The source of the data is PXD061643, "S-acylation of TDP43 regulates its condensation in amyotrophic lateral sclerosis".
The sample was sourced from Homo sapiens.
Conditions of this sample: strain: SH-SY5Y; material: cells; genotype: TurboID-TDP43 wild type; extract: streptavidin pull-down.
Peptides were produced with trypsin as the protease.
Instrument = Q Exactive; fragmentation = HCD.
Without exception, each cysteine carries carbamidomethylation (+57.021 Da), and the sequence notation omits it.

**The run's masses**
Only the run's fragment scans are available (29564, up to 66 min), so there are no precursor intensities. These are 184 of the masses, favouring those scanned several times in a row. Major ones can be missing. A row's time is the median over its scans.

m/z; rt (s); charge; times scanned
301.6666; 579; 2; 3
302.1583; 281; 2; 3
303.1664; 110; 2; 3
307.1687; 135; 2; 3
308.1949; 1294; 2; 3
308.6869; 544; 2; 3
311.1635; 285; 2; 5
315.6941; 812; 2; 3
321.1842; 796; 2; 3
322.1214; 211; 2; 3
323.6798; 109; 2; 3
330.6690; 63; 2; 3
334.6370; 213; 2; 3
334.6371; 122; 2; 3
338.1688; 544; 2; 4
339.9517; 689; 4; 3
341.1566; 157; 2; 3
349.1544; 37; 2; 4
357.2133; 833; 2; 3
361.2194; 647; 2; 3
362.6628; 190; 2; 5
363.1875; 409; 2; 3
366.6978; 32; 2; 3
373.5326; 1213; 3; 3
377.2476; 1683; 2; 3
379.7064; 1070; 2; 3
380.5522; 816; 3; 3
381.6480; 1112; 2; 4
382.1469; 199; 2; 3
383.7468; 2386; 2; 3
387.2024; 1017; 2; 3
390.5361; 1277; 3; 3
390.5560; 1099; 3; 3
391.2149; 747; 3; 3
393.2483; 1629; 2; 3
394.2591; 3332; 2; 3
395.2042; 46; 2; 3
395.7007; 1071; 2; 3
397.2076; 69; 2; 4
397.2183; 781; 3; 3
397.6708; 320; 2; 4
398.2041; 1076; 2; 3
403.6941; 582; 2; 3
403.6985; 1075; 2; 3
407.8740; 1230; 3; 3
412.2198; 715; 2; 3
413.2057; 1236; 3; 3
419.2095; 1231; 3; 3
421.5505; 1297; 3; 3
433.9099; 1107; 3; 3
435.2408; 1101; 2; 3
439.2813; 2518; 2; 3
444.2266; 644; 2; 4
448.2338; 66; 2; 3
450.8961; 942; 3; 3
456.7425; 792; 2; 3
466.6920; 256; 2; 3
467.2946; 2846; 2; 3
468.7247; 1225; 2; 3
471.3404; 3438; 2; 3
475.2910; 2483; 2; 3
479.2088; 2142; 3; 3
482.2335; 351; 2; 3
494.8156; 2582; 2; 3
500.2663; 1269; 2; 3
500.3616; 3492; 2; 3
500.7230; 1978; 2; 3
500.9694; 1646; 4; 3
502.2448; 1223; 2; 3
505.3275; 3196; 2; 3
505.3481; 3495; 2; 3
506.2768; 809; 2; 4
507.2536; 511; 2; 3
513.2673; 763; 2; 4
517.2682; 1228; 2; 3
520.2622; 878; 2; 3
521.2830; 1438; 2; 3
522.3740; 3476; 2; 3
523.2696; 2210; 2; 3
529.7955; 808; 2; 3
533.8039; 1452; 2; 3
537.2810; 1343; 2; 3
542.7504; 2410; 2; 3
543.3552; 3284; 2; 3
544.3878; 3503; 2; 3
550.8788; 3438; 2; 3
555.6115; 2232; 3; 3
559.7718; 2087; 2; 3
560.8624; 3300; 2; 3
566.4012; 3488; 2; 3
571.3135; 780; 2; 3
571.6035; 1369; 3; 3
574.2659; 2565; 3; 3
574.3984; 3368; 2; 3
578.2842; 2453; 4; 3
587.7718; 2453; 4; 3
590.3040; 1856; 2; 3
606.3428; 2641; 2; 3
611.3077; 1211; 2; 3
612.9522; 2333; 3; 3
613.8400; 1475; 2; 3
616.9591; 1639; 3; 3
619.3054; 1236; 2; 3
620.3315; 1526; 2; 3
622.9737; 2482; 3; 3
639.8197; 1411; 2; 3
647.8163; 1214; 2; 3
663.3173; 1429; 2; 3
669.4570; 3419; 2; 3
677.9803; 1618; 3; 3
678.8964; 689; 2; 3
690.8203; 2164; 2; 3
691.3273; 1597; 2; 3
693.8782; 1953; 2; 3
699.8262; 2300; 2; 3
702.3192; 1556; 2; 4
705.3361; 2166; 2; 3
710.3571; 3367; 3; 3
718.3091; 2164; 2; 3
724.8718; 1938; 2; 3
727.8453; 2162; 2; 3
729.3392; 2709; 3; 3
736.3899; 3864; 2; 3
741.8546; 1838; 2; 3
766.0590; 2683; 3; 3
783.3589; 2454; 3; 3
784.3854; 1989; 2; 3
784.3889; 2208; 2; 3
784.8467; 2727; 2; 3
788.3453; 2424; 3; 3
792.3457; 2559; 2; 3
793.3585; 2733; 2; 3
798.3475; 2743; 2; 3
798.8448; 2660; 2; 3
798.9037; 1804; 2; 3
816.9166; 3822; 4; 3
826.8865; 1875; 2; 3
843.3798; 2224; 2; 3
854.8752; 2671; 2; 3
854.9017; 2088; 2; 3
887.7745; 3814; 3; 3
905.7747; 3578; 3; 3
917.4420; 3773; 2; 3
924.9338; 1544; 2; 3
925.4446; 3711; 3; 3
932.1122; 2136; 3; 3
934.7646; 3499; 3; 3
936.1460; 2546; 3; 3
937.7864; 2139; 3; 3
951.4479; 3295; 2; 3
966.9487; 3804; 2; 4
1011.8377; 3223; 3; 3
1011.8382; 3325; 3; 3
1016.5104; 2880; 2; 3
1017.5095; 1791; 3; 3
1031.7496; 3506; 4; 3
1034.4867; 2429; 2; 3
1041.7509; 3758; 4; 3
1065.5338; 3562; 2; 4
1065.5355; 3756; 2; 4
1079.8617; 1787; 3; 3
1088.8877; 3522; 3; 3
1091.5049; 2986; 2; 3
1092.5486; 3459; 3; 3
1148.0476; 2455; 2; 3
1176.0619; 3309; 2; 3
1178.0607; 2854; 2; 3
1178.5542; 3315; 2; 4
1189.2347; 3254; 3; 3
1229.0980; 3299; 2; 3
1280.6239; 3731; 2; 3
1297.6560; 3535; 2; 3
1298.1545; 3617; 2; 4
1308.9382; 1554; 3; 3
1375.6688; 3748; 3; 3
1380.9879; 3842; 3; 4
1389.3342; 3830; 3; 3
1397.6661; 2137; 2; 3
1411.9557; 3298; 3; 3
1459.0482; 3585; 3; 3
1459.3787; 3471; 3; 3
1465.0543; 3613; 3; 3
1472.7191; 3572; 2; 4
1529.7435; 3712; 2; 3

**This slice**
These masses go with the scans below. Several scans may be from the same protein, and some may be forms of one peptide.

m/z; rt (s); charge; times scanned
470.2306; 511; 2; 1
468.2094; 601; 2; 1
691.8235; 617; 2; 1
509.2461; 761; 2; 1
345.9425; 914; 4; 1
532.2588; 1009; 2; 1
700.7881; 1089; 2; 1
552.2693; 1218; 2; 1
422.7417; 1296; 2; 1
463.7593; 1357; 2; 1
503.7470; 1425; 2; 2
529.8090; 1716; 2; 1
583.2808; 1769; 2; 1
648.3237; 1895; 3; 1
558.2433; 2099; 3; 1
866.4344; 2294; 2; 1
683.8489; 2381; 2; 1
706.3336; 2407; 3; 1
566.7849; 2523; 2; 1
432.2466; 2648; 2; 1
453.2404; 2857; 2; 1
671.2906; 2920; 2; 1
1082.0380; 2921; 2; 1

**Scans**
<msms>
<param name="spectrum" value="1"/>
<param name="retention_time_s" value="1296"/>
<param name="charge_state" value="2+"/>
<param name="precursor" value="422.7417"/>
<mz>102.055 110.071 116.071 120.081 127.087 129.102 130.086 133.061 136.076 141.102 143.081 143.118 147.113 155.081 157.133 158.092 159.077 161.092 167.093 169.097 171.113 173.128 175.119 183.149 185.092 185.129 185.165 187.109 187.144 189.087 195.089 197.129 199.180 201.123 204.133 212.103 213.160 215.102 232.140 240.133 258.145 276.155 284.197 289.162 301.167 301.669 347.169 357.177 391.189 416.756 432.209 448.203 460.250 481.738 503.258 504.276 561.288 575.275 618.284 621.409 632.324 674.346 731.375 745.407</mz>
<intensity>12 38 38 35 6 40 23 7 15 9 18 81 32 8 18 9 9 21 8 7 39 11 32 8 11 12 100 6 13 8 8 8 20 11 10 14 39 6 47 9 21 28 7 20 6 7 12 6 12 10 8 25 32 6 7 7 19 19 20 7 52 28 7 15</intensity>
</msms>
Best candidate: VLAIGDEK [99%]
Protein: General transcription factor 3C polypeptide 1 (GTF3C1, Q12789)
Peak labels: 185.165 (a2) | 632.324 (y6) | 129.102 (y1-H2O) | 213.160 (b2) | 147.113 (y1) | 276.155 (y2) | 448.203 (y4) | 130.086 (y1-NH3) | 258.145 (y2-H2O) | 561.288 (y5) | 745.407 (y7) | 102.055 (imm E) | 284.197 (b3) | 357.177 (internal-AIGD)

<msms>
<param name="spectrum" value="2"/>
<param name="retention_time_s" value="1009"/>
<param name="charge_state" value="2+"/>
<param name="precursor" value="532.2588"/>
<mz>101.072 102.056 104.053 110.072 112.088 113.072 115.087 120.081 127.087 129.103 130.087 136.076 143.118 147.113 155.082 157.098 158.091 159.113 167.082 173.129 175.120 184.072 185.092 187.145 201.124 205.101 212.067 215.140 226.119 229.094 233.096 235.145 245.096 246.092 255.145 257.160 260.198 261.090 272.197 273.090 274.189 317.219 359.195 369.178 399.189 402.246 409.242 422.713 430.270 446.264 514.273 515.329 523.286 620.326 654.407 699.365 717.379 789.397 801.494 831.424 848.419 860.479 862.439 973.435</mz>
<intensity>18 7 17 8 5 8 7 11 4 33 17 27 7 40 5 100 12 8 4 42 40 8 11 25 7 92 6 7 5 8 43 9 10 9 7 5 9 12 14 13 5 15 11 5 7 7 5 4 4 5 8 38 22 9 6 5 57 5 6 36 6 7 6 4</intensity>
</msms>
Best candidate: TMNPSSEGLK [99%]
Protein: Cytoplasmic dynein 1 heavy chain 1 (DYNC1H1, Q14204)
Peak labels: 205.101 (a2) | 717.379 (y7) | 233.096 (b2) | 147.113 (y1) | 831.424 (y8) | 129.103 (y1-H2O) | 130.087 (y1-NH3) | 104.053 (imm M) | 317.219 (y3) | 359.195 (y7^2) | 260.198 (y2) | 620.326 (y6) | 102.056 (imm E) | 699.365 (y7-H2O) | 446.264 (y4)

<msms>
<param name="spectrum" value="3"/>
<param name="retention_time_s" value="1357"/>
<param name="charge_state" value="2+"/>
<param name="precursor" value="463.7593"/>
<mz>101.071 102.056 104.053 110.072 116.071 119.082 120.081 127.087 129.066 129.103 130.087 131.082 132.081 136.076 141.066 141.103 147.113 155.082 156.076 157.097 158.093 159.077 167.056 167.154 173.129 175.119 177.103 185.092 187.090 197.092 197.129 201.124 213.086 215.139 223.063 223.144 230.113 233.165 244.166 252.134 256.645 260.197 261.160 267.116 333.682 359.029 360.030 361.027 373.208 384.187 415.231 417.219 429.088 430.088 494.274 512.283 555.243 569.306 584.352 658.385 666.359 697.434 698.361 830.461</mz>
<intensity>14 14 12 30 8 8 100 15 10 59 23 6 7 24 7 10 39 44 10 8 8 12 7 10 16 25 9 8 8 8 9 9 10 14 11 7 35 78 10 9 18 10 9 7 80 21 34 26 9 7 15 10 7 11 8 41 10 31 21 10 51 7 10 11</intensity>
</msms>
Best candidate: FIPGPPGNK [99%]
Protein: Structural maintenance of chromosomes flexible hinge domain-containing protein 1 (SMCHD1, A6NHR9)
Peak labels: 120.081 (imm F) | 333.682 (y7^2) | 233.165 (a2) | 129.103 (y1-H2O) | 666.359 (b7) | 155.082 (internal-PG) | 512.283 (b5) | 147.113 (y1) | 569.306 (y6) | 130.087 (y1-NH3) | 256.645 (y5^2) | 127.087 (internal-PG-CO) | 415.231 (b4) | 261.160 (b2) | 252.134 (internal-PGP) | 494.274 (b5-H2O)

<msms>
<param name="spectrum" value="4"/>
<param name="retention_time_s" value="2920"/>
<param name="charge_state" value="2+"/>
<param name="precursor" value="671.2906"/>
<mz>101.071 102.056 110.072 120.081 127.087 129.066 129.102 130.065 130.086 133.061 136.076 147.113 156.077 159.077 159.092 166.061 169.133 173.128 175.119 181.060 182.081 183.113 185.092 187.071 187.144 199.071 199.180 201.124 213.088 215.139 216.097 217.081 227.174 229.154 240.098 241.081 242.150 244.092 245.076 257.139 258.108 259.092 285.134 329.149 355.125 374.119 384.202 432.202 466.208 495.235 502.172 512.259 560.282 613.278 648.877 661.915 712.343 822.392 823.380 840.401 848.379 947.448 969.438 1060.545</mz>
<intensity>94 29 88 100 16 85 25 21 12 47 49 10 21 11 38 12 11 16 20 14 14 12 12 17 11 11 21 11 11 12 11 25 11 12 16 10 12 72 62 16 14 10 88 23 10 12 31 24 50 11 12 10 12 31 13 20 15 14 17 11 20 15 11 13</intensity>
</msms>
Best candidate: GADEEQVFHFY [99%]
Protein: DNA polymerase alpha catalytic subunit (POLA1, P09884)
Peak labels: 120.081 (imm F) | 101.071 (a2) | 285.134 (internal-FH) | 110.072 (imm H) | 129.066 (b2) | 244.092 (b3) | 245.076 (internal-DE) | 466.208 (y3) | 136.076 (imm Y) | 384.202 (internal-VFH) | 613.278 (y4) | 102.056 (imm E) | 217.081 (internal-DE-CO) | 432.202 (internal-FHF) | 329.149 (y2) | 823.380 (y6-NH3) | 187.071 (internal-AD) | 240.098 (internal-EQ-H2O) | 257.139 (internal-FH-CO) | 712.343 (y5) | 258.108 (internal-EQ) | 182.081 (y1) | 374.119 (internal-DEE) | 502.172 (b5) | 969.438 (y7) | 840.401 (y6) | 216.097 (a3) | 159.077 (internal-AD-CO) | 259.092 (internal-EE) | 512.259 (internal-QVFH) | 241.081 (internal-EE-H2O) | 355.125 (b4-H2O)

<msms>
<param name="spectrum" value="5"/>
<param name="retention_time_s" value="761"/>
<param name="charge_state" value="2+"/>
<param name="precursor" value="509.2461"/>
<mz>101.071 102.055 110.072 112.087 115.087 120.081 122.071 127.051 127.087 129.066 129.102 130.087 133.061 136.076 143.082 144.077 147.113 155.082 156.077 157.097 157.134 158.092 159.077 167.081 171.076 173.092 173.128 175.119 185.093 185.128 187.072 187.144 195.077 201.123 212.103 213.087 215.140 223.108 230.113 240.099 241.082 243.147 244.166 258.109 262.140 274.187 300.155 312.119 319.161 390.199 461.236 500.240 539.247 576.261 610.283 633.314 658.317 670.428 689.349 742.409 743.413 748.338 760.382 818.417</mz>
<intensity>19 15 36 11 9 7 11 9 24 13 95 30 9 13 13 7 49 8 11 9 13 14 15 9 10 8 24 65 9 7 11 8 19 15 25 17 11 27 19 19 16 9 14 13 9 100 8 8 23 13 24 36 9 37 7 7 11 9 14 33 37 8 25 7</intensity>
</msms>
Best candidate: QEALDAAGDK [99%]
Protein: Thioredoxin (TXN, P10599)
Peak labels: 129.102 (y1-H2O) | 147.113 (y1) | 576.261 (y6) | 500.240 (parent-H2O^2) | 130.087 (y1-NH3) | 760.382 (y8) | 461.236 (y5) | 319.161 (y3) | 240.099 (b2-H2O) | 230.113 (a2) | 101.071 (a1) | 241.082 (b2-NH3) | 102.055 (imm E) | 689.349 (y7) | 258.109 (b2) | 390.199 (y4) | 539.247 (b5-H2O) | 262.140 (y2) | 300.155 (internal-ALD) | 312.119 (b3-NH3) | 610.283 (b6-H2O)

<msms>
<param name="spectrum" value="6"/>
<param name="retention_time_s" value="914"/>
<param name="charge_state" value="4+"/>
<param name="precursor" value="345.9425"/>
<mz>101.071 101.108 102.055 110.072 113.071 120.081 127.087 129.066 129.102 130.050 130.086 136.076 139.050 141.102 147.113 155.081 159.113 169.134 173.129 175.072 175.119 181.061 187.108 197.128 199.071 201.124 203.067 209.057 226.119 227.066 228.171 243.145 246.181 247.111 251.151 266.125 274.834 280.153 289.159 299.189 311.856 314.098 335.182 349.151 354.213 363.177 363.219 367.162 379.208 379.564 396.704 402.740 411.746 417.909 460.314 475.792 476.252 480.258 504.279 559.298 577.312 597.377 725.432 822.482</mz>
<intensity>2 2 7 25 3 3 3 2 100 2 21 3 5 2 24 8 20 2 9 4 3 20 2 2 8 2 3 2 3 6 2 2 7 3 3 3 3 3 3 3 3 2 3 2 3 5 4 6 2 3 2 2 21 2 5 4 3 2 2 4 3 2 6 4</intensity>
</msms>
Best candidate: EDSVKPGAHLTVK [99%]
Protein: Heterogeneous nuclear ribonucleoprotein A3 (HNRNPA3, P51991)
Peak labels: 129.102 (y1-H2O) | 110.072 (imm H) | 147.113 (y1) | 411.746 (y8^2) | 130.086 (y1-NH3) | 102.055 (a1) | 246.181 (y2) | 725.432 (y7) | 227.066 (b2-H2O) | 363.177 (internal-PGAH) | 460.314 (y4) | 822.482 (y8) | 475.792 (y9^2) | 363.219 (y7^2) | 299.189 (y5^2) | 266.125 (internal-GAH) | 226.119 (internal-PGA) | 379.564 (y11^3) | 577.312 (internal-PGAHLT) | 354.213 (y7-H2O^2) | 274.834 (y8^3) | 101.108 (imm K) | 314.098 (b3-H2O) | 597.377 (y5) | 379.208 (internal-GAHL) | 417.909 (y12^3) | 228.171 (y2-H2O) | 402.740 (y8-H2O^2)

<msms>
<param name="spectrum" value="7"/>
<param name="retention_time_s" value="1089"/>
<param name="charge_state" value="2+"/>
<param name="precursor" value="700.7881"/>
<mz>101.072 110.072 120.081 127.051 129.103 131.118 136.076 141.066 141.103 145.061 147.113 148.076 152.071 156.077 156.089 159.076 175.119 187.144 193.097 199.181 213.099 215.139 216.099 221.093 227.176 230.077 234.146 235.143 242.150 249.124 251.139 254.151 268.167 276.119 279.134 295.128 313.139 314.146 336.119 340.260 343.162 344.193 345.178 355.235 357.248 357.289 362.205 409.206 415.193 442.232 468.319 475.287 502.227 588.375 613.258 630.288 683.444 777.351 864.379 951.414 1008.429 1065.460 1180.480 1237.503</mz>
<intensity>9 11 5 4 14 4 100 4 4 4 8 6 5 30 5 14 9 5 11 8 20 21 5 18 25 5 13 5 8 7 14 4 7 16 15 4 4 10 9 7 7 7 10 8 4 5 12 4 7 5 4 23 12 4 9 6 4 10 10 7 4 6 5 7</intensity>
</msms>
Best candidate: YGDGGSSFQSTTGH [99%]
Protein: Heterogeneous nuclear ribonucleoprotein H2 (HNRNPH2, P55795)
Peak labels: 136.076 (imm Y) | 156.077 (y1) | 213.099 (y2) | 221.093 (b2) | 159.076 (internal-TG) | 502.227 (y5) | 193.097 (a2) | 110.072 (imm H) | 864.379 (y8) | 777.351 (y7) | 314.146 (y3) | 101.072 (imm Q) | 613.258 (y6-NH3) | 336.119 (b3) | 415.193 (y4) | 1237.503 (y13) | 951.414 (y9) | 630.288 (y6) | 1065.460 (y11) | 230.077 (internal-GDG) | 1180.480 (y12) | 216.099 (internal-QS) | 120.081 (imm F) | 145.061 (internal-GS) | 1008.429 (y10) | 141.066 (internal-TG-H2O) | 127.051 (internal-GS-H2O)

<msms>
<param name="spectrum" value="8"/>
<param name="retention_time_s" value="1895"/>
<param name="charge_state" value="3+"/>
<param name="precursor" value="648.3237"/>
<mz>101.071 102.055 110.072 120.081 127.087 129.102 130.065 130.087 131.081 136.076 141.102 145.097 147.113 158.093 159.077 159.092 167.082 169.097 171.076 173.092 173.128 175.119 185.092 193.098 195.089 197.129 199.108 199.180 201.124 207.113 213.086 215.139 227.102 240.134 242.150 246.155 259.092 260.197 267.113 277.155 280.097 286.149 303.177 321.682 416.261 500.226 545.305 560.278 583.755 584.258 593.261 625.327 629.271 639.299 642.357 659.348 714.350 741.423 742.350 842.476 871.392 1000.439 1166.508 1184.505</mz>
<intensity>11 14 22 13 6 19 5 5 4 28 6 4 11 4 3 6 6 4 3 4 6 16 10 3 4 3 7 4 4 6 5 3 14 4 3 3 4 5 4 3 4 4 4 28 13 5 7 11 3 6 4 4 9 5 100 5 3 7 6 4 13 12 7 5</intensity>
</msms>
Best candidate: AYQHELEETTVPEIQR [99%]
Protein: Pre-mRNA-splicing factor ATP-dependent RNA helicase DHX16 (DHX16, O60231)
Peak labels: 642.357 (y5) | 321.682 (y5^2) | 136.076 (imm Y) | 110.072 (imm H) | 175.119 (y1) | 102.055 (imm E) | 227.102 (internal-PE) | 871.392 (b7) | 416.261 (y3) | 1000.439 (b8) | 101.071 (imm Q) | 629.271 (b5) | 741.423 (y6) | 545.305 (y4) | 199.108 (internal-PE-CO) | 173.128 (internal-TV-CO) | 742.350 (b6) | 207.113 (a2) | 1184.505 (b10-H2O) | 500.226 (b4) | 303.177 (y2) | 625.327 (y5-NH3) | 842.476 (y7) | 259.092 (internal-EE) | 158.093 (y1-NH3) | 201.124 (internal-TV) | 286.149 (y2-NH3) | 593.261 (b10-NH3^2) | 197.129 (internal-VP) | 242.150 (internal-IQ)

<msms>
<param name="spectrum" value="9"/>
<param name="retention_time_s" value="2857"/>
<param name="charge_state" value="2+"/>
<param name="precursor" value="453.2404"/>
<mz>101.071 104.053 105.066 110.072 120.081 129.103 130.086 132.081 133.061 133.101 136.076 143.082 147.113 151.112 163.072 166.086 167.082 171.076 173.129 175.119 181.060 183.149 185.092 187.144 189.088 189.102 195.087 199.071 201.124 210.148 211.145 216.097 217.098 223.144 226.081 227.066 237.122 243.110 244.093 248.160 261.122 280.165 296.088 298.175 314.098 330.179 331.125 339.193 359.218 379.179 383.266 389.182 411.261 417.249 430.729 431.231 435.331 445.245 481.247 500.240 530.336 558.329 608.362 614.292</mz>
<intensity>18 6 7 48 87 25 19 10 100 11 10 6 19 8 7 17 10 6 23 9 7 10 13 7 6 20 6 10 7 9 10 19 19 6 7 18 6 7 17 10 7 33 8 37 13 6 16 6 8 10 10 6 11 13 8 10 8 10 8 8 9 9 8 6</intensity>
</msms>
Best candidate: LPSLFSQN [99%]
Protein: A-kinase anchor protein 8-like (AKAP8L, Q9ULX6)
Peak labels: 133.061 (y1) | 120.081 (imm F) | 298.175 (b3) | 280.165 (b3-H2O) | 101.071 (imm Q) | 244.093 (y2-NH3) | 331.125 (y3-NH3) | 411.261 (b4) | 383.266 (a4) | 445.245 (internal-PSLF) | 183.149 (a2) | 211.145 (b2) | 530.336 (a5) | 558.329 (b5) | 243.110 (y2-H2O) | 261.122 (y2)

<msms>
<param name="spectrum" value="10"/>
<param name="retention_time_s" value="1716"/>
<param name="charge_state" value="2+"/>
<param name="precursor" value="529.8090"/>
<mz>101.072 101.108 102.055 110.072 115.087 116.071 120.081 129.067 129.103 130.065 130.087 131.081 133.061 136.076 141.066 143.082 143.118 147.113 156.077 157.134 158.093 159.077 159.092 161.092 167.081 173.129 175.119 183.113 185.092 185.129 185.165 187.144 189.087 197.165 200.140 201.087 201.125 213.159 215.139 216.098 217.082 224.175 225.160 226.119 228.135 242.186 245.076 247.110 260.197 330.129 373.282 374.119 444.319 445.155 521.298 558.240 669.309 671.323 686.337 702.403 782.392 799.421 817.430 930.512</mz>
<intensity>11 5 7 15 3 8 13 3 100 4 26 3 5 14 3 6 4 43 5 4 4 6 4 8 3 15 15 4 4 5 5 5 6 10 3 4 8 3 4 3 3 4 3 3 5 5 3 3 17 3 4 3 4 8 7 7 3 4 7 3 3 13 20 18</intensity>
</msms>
Best candidate: KLDEEALLK [99%]
Protein: U4/U6.U5 tri-snRNP-associated protein 1 (SART1, O43290)
Peak labels: 129.103 (y1-H2O) | 147.113 (y1) | 130.087 (y1-NH3) | 817.430 (y7) | 930.512 (y8) | 260.197 (y2) | 799.421 (b7) | 445.155 (internal-DEEA) | 686.337 (b6) | 102.055 (imm E) | 521.298 (parent-NH3^2) | 101.108 (a1) | 242.186 (b2) | 224.175 (b2-H2O) | 373.282 (y3) | 444.319 (y4) | 702.403 (y6) | 782.392 (b7-NH3) | 374.119 (internal-DEE) | 330.129 (internal-EEA) | 225.160 (b2-NH3) | 669.309 (b6-NH3)

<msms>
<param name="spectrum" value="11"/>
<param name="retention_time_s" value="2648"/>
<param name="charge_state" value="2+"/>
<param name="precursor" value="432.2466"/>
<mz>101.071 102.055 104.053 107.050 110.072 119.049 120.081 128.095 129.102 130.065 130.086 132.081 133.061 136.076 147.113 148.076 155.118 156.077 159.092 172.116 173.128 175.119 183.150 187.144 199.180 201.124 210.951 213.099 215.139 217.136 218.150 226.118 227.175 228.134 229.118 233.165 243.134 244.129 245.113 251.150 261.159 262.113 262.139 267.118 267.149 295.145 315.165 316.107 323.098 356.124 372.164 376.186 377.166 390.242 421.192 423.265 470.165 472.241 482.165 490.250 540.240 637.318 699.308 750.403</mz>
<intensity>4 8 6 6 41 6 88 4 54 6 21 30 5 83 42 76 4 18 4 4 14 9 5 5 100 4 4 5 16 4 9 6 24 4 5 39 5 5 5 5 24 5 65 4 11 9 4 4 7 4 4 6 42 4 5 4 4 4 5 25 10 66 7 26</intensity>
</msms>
Best candidate: ILFLDDK [99%]
Protein: Histone-lysine N-methyltransferase SETDB1 (SETDB1, Q15047)
Peak labels: 199.180 (a2) | 120.081 (imm F) | 637.318 (y5) | 262.139 (y2) | 129.102 (y1-H2O) | 147.113 (y1) | 377.166 (y3) | 233.165 (internal-LF-CO) | 750.403 (y6) | 490.250 (y4) | 261.159 (internal-LF) | 227.175 (b2) | 130.086 (y1-NH3) | 376.186 (internal-FLD) | 244.129 (y2-H2O) | 229.118 (internal-LD) | 245.113 (y2-NH3) | 201.124 (internal-LD-CO) | 472.241 (y4-H2O)

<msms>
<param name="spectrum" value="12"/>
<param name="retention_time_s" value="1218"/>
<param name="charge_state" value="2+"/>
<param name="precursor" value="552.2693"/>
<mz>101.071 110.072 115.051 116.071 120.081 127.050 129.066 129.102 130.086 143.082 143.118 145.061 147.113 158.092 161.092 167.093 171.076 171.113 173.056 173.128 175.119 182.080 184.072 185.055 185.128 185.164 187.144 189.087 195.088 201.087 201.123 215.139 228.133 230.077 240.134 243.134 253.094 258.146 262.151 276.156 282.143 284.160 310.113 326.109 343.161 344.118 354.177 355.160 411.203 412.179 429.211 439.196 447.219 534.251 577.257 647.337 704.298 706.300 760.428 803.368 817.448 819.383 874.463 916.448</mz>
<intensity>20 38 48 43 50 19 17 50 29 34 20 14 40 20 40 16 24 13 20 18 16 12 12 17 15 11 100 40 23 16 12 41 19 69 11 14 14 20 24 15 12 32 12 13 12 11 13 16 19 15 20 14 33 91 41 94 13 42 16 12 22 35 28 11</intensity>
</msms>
Best candidate: NDNLEKENK [95%]
Protein: Ankyrin repeat domain-containing protein 20B (ANKRD20A8P, Q5CZ79) (or a close relative)
Peak labels: 647.337 (y5) | 230.077 (b2) | 129.102 (y1-H2O) | 147.113 (y1) | 130.086 (y1-NH3) | 874.463 (y7) | 439.196 (b4-H2O) | 326.109 (b3-H2O) | 344.118 (b3)

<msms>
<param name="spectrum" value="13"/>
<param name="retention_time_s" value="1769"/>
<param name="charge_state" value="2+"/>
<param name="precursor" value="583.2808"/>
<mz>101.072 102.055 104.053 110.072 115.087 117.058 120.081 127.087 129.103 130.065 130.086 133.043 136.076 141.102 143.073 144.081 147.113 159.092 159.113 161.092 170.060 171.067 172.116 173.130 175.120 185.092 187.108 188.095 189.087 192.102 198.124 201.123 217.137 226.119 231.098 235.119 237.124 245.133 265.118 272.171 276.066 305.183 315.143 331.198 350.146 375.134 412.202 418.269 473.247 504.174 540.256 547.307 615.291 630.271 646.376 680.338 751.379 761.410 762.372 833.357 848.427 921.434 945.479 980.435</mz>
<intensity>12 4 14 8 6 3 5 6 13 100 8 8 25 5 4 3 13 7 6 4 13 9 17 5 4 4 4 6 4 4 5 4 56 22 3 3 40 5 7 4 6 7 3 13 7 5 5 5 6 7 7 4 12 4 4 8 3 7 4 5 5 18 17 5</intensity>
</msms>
Best candidate: MICDVEISAK [99%]
Protein: DNA polymerase alpha catalytic subunit (POLA1, P09884)
Peak labels: 217.137 (a2) | 921.434 (y8) | 104.053 (imm M) | 147.113 (y1) | 129.103 (y1-H2O) | 130.086 (y1-NH3) | 133.043 (imm C(cam)) | 305.183 (y3) | 761.410 (y7) | 504.174 (internal-CDVE) | 245.133 (b2) | 375.134 (internal-CDV) | 418.269 (y4) | 547.307 (y5) | 201.123 (y2-NH3) | 646.376 (y6) | 102.055 (imm E)

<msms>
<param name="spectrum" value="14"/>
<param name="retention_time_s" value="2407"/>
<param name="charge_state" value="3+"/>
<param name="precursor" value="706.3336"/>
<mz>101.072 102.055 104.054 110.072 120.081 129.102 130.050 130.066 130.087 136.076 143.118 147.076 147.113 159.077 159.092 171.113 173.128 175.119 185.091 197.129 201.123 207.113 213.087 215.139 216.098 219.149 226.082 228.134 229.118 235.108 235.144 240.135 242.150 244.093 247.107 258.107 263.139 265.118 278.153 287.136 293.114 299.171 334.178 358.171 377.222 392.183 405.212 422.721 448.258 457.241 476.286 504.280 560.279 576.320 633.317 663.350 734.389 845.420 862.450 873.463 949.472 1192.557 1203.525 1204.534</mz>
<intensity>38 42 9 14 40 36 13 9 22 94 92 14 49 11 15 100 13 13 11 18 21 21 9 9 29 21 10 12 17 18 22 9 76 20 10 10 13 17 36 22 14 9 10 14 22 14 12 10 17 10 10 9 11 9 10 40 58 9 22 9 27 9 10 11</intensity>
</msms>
Best candidate: GLAYVEYENESQASQAVMK [99%]
Protein: Spliceosome associated factor 3, U4/U6 recycling protein (SART3, Q15020)
Peak labels: 171.113 (b2) | 136.076 (imm Y) | 143.118 (a2) | 242.150 (b3) | 734.389 (y7) | 147.113 (y1) | 102.055 (imm E) | 663.350 (y6) | 101.072 (imm Q) | 278.153 (y2) | 129.102 (y1-H2O) | 216.098 (internal-SQ) | 949.472 (y9) | 377.222 (y3) | 130.087 (y1-NH3) | 235.144 (internal-YV-CO) | 287.136 (internal-SQA) | 862.450 (y8) | 201.123 (internal-VE-CO) | 207.113 (internal-AY-CO) | 244.093 (internal-EN) | 235.108 (internal-AY) | 448.258 (y4) | 265.118 (internal-EY-CO) | 229.118 (internal-VE) | 392.183 (internal-YVE) | 293.114 (internal-EY) | 358.171 (internal-ASQA) | 263.139 (internal-YV) | 405.212 (b4) | 159.077 (internal-AS) | 226.082 (internal-EN-H2O) | 633.317 (b6) | 422.721 (y8-H2O^2) | 334.178 (internal-AYV) | 476.286 (a5) | 1192.557 (y11) | 299.171 (internal-QAV) | 845.420 (y8-NH3) | 576.320 (y5) | 104.054 (imm M) | 504.280 (b5)

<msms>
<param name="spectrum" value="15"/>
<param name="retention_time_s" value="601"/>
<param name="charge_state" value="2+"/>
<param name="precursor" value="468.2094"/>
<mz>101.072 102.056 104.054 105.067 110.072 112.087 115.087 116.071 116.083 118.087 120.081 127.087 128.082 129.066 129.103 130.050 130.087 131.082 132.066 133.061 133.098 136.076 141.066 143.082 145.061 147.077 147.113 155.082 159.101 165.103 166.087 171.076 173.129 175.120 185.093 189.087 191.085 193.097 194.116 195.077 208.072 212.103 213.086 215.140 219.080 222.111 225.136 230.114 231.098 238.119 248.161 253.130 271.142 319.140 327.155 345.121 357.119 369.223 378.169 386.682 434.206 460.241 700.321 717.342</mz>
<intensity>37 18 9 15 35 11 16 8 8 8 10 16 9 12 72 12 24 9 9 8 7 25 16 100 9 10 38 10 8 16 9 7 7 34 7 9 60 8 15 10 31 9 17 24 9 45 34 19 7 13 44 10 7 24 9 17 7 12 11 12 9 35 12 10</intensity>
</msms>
Best candidate: SMQEPDTK [95%]
Protein: Spliceosome associated factor 3, U4/U6 recycling protein (SART3, Q15020)
Peak labels: 129.103 (y1-H2O) | 191.085 (a2) | 222.111 (y4-NH3^2) | 248.161 (y2) | 147.113 (y1) | 101.072 (imm Q) | 460.241 (y4) | 130.087 (y1-NH3) | 319.140 (a3) | 102.056 (imm E) | 700.321 (y6-NH3) | 717.342 (y6) | 219.080 (b2) | 104.054 (imm M)

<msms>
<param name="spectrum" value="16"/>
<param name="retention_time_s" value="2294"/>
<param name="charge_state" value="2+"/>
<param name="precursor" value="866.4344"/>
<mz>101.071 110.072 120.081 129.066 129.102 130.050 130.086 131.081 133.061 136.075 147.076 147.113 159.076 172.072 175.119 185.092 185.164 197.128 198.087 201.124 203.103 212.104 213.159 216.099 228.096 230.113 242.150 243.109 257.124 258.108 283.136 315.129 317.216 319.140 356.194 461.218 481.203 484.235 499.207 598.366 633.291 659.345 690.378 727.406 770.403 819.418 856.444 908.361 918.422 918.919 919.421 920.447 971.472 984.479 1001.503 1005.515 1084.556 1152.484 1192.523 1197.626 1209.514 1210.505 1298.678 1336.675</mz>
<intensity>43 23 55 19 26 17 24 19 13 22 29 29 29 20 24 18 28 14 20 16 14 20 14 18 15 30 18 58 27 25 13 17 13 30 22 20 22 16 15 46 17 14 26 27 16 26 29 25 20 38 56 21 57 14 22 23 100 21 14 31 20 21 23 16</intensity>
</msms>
Best candidate: SASSTTILDEEPIVNR [90%]
Protein: U4/U6.U5 tri-snRNP-associated protein 1 (SART1, O43290)
Peak labels: 1084.556 (y9) | 971.472 (y8) | 598.366 (y5) | 1197.626 (y10) | 856.444 (y7) | 159.076 (b2) | 727.406 (y6) | 175.119 (y1) | 1298.678 (y11) | 131.081 (a2) | 315.129 (b4-H2O) | 228.096 (b3-H2O)

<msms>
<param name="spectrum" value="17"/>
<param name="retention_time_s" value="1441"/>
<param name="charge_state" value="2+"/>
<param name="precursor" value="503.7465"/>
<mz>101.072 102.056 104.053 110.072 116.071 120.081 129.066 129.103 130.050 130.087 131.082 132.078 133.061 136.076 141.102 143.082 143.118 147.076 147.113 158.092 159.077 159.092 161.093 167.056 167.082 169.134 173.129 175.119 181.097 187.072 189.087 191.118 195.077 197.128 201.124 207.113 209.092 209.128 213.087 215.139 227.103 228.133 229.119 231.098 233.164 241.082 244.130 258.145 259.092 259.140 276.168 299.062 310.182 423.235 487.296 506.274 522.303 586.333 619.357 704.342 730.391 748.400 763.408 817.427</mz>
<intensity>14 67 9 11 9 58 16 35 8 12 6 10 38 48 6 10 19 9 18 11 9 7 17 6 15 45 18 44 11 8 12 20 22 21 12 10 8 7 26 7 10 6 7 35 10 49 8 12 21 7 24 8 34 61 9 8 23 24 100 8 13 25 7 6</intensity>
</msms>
Best candidate: EEEPVFTR [99%]
Protein: Protein PRRC2C (PRRC2C, Q9Y520)
Peak labels: 619.357 (y5) | 102.056 (a1) | 423.235 (y3) | 120.081 (imm F) | 241.082 (b2-H2O) | 169.134 (internal-PV-CO) | 175.119 (y1) | 231.098 (a2) | 310.182 (y5^2) | 748.400 (y6) | 276.168 (y2) | 522.303 (y4) | 259.092 (b2) | 197.128 (internal-PV) | 730.391 (y6-H2O) | 158.092 (y1-NH3) | 227.103 (internal-EP) | 209.092 (internal-EP-H2O) | 259.140 (y2-NH3)

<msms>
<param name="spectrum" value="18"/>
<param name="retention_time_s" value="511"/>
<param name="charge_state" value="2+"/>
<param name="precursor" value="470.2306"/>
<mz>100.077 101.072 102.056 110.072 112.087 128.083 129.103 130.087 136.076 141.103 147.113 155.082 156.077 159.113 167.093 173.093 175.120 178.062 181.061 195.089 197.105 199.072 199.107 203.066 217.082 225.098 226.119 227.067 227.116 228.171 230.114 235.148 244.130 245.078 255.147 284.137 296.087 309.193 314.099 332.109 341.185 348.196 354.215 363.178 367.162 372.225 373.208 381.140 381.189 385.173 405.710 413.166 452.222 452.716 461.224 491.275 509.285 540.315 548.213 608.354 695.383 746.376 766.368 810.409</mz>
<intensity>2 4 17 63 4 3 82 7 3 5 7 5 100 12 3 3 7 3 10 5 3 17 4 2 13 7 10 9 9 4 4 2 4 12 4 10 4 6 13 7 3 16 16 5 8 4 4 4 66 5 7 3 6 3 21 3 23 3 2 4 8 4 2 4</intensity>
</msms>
Against scan 6, this peptide measures about 441.29 Da lighter. Shifted by that mass, divided by the ion's charge: that scan's y5 to 156.077 (y1 here), y7 to 284.137 (y3 here), y8 to 381.189 (y4 here), y9^2 to 255.147 (y5^2 here).
Best candidate: EDSVKPGAH [99%]
Protein: Heterogeneous nuclear ribonucleoprotein A3 (HNRNPA3, P51991)
Peak labels: 156.077 (y1) | 381.189 (y4) | 110.072 (imm H) | 509.285 (y5) | 461.224 (parent-H2O^2) | 102.056 (a1) | 348.196 (y7^2) | 354.215 (internal-KPGA) | 217.082 (a2) | 314.099 (b3-H2O) | 245.078 (b2) | 226.119 (internal-PGA) | 284.137 (y3) | 227.067 (b2-H2O) | 227.116 (y2) | 695.383 (y7) | 332.109 (b3) | 405.710 (y8^2) | 363.178 (y4-H2O) | 155.082 (internal-PG) | 255.147 (y5^2) | 810.409 (y8) | 228.171 (internal-VK) | 608.354 (y6) | 413.166 (b4-H2O) | 766.368 (b8-H2O) | 203.066 (internal-DS)

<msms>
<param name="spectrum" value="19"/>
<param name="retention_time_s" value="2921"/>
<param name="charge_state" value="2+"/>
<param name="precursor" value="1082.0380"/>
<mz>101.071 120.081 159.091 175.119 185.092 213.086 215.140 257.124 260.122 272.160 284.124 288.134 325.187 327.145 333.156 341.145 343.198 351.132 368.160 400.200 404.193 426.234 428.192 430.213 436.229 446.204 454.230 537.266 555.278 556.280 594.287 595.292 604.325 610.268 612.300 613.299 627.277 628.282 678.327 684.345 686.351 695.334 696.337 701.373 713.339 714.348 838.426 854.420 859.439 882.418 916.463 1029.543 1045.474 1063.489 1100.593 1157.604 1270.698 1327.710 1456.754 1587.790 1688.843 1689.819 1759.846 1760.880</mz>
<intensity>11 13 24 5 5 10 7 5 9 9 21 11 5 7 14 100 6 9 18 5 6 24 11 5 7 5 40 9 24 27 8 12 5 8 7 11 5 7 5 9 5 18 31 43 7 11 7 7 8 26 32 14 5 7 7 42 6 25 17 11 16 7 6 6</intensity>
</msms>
Best candidate: FGQAATMEGIGAIGGTPPAFNR [99%]
Protein: Non-POU domain-containing octamer-binding protein (NONO, Q15233)
Peak labels: 701.373 (y6) | 1157.604 (y12) | 916.463 (y9) | 1327.710 (y14) | 1456.754 (y15) | 1688.843 (y17) | 1029.543 (y10) | 333.156 (b3) | 120.081 (imm F) | 101.071 (imm Q) | 1587.790 (y16) | 684.345 (y6-NH3) | 859.439 (y8) | 1063.489 (b11) | 1100.593 (y11) | 436.229 (y3) | 1270.698 (y13) | 404.193 (b4) | 175.119 (y1) | 604.325 (y5) | 1045.474 (b11-H2O) | 257.124 (internal-GQA)

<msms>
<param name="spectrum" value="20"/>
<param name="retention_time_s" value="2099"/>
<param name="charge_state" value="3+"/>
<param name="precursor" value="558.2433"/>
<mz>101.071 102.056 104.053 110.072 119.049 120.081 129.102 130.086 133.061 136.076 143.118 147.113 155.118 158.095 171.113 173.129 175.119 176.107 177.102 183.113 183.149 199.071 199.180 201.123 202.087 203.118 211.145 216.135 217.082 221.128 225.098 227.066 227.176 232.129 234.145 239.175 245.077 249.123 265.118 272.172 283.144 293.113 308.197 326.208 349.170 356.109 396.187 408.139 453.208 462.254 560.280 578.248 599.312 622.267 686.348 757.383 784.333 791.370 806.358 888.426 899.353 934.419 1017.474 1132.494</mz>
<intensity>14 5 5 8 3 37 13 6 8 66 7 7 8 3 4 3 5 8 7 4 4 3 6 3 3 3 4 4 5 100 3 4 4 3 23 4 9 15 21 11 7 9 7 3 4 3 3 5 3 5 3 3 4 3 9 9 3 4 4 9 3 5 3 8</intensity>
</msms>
Best candidate: TFYEDEMASHLDSK [99%]
Protein: A-kinase anchor protein 8-like (AKAP8L, Q9ULX6)
Peak labels: 221.128 (a2) | 136.076 (imm Y) | 120.081 (imm F) | 234.145 (y2) | 265.118 (internal-YE-CO) | 249.123 (b2) | 129.102 (y1-H2O) | 293.113 (internal-YE) | 757.383 (y7) | 245.077 (internal-ED) | 686.348 (y6) | 888.426 (y8) | 110.072 (imm H) | 1132.494 (y10) | 147.113 (y1) | 130.086 (y1-NH3) | 104.053 (imm M) | 408.139 (internal-YED) | 102.056 (imm E) | 217.082 (internal-ED-CO) | 462.254 (y4) | 349.170 (y3) | 227.066 (internal-ED-H2O) | 599.312 (y5) | 216.135 (y2-H2O) | 1017.474 (y9) | 225.098 (internal-SH) | 453.208 (internal-SHLD) | 622.267 (y11-H2O^2)

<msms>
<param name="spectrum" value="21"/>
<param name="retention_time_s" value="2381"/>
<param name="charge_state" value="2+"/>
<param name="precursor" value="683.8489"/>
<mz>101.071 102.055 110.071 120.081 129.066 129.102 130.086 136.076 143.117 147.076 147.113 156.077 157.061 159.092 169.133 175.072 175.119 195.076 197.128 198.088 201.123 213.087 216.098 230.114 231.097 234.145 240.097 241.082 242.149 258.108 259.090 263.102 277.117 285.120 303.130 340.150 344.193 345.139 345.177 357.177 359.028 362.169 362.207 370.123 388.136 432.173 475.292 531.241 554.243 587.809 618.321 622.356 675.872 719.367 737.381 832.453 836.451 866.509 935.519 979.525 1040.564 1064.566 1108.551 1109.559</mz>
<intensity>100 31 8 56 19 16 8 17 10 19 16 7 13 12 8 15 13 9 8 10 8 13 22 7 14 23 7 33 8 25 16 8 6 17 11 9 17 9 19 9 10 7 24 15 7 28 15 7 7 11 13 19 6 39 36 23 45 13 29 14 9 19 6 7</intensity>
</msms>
Best candidate: SSQEVVDFIQSK [99%]
Protein: Protein phosphatase 1G (PPM1G, O15355)
Peak labels: 101.071 (imm Q) | 120.081 (imm F) | 836.451 (y7) | 719.367 (y6-H2O) | 737.381 (y6) | 102.055 (imm E) | 935.519 (y8) | 432.173 (b4) | 258.108 (internal-QE) | 362.207 (y3) | 234.145 (y2) | 216.098 (internal-SQ) | 622.356 (y5) | 147.076 (a2) | 1064.566 (y9) | 345.177 (y3-NH3) | 285.120 (b3-H2O) | 344.193 (y3-H2O) | 147.113 (y1) | 129.102 (y1-H2O) | 175.072 (b2) | 475.292 (y4) | 157.061 (b2-H2O) | 587.809 (y10-H2O^2) | 303.130 (b3) | 198.088 (internal-SQ-H2O) | 345.139 (internal-SQE) | 357.177 (internal-QEV) | 242.149 (internal-IQ) | 130.086 (y1-NH3) | 263.102 (internal-DF) | 240.097 (internal-QE-H2O) | 230.114 (internal-QE-CO) | 362.169 (internal-VDF) | 531.241 (b5)

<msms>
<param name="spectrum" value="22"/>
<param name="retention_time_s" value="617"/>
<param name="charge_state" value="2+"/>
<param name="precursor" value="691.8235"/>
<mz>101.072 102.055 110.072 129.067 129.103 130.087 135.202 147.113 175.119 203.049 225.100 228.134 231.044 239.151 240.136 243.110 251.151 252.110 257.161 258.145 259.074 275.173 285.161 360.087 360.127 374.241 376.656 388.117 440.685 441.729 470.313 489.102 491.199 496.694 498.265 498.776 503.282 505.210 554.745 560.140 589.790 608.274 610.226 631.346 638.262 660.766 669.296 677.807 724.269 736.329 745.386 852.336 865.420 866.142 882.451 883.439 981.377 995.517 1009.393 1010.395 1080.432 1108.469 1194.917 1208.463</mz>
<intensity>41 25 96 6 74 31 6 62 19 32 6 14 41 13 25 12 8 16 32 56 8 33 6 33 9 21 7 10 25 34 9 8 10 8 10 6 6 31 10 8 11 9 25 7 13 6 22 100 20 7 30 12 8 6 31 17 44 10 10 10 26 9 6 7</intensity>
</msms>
Best candidate: M[Oxidation]E[Dehydrated]ELHNQEVQK [75%] or M[Oxidation]EE[Dehydrated]LHNQEVQK [15%]
Too few site-determining ions to place the modification firmly.
Protein: Non-POU domain-containing octamer-binding protein (NONO, Q15233)
Peak labels (first sequence): 110.072 (imm H) | 129.103 (y1-H2O) | 147.113 (y1) | 258.145 (y2-NH3) | 101.072 (imm Q) | 441.729 (y7^2) | 275.173 (y2) | 257.161 (y2-H2O) | 505.210 (b8^2) | 130.087 (y1-NH3) | 882.451 (y7) | 745.386 (y6) | 440.685 (b7^2) | 102.055 (imm E) | 374.241 (y3) | 252.110 (internal-HN) | 228.134 (internal-VQ) | 638.262 (b5) | 243.110 (internal-NQ) | 388.117 (b3) | 554.745 (b9^2) | 995.517 (y8) | 1010.395 (b8 iso1) | 498.265 (y8^2) | 1009.393 (b8) | 360.127 (a3) | 1108.469 (b9) | 251.151 (internal-LH) | 496.694 (b8-NH3^2) | 259.074 (b2) | 865.420 (y7-NH3) | 376.656 (b6^2) | 631.346 (y5) | 503.282 (y4)

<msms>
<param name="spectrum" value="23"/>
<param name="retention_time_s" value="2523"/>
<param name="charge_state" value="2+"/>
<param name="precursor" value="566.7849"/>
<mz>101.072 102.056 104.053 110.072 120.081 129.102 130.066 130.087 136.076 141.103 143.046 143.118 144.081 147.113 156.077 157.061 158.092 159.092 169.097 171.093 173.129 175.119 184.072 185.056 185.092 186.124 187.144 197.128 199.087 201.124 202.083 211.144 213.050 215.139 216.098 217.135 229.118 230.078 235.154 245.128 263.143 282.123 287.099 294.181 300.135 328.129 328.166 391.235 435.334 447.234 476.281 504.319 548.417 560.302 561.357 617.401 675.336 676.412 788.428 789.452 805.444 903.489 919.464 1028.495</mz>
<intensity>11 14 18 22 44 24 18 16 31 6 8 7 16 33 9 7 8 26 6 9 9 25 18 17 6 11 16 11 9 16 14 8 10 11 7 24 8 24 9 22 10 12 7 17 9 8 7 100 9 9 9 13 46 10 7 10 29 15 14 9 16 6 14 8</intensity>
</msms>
Best candidate: NDNGDLLPFK [99%]
Protein: 1-acyl-sn-glycerol-3-phosphate acyltransferase beta (AGPAT2, O15120)
Peak labels: 391.235 (y3) | 120.081 (imm F) | 147.113 (y1) | 129.102 (y1-H2O) | 230.078 (b2) | 294.181 (y2) | 130.087 (y1-NH3) | 202.083 (a2) | 504.319 (y4) | 213.050 (b2-NH3) | 617.401 (y5) | 789.452 (y7) | 287.099 (internal-DNG) | 903.489 (y8)

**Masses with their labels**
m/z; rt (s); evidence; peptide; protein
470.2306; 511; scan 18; EDSVKPGAH; HNRNPA3
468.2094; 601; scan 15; SMQEPDTK; SART3
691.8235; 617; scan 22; M[Oxidation]E[Dehydrated]ELHNQEVQK (site uncertain); NONO
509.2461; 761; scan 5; QEALDAAGDK; TXN
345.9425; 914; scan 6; EDSVKPGAHLTVK; HNRNPA3
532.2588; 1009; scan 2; TMNPSSEGLK; DYNC1H1
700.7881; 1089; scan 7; YGDGGSSFQSTTGH; HNRNPH2
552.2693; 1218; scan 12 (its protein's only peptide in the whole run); NDNLEKENK; ANKRD20A8P (or a close relative) (rests on one peptide)
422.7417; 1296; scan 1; VLAIGDEK; GTF3C1
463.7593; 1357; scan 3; FIPGPPGNK; SMCHD1
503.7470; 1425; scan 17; EEEPVFTR; PRRC2C
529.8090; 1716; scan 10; KLDEEALLK; SART1
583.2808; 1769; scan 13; MICDVEISAK; POLA1
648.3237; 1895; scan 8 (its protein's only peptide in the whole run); AYQHELEETTVPEIQR; DHX16 (rests on one peptide)
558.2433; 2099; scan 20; TFYEDEMASHLDSK; AKAP8L
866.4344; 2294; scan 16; SASSTTILDEEPIVNR; SART1
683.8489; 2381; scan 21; SSQEVVDFIQSK; PPM1G
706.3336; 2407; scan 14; GLAYVEYENESQASQAVMK; SART3
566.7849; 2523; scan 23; NDNGDLLPFK; AGPAT2
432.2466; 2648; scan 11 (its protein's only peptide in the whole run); ILFLDDK; SETDB1 (rests on one peptide)
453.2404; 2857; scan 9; LPSLFSQN; AKAP8L
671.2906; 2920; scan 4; GADEEQVFHFY; POLA1
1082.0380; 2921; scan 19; FGQAATMEGIGAIGGTPPAFNR; NONO

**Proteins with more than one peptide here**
- Scans 4 and 13: 2 peptides of DNA polymerase alpha catalytic subunit (POLA1, P09884). These scans cover residues 334-344 and 689-698 of its 1462 residues.
- Scans 6 and 18: 2 peptides of Heterogeneous nuclear ribonucleoprotein A3 (HNRNPA3, P51991). These scans cover residues 114-126 of its 378 residues.
- Scans 9 and 20: 2 peptides of A-kinase anchor protein 8-like (AKAP8L, Q9ULX6). These scans cover residues 218-225 and 398-411 of its 646 residues.
- Scans 10 and 16: 2 peptides of U4/U6.U5 tri-snRNP-associated protein 1 (SART1, O43290). These scans cover residues 621-636 and 749-757 of its 800 residues.
- Scans 14 and 15: 2 peptides of Spliceosome associated factor 3, U4/U6 recycling protein (SART3, Q15020). These scans cover residues 714-721 and 842-860 of its 963 residues.
- Scans 19 and 22: 2 peptides of Non-POU domain-containing octamer-binding protein (NONO, Q15233). These scans cover residues 326-336 and 435-456 of its 471 residues.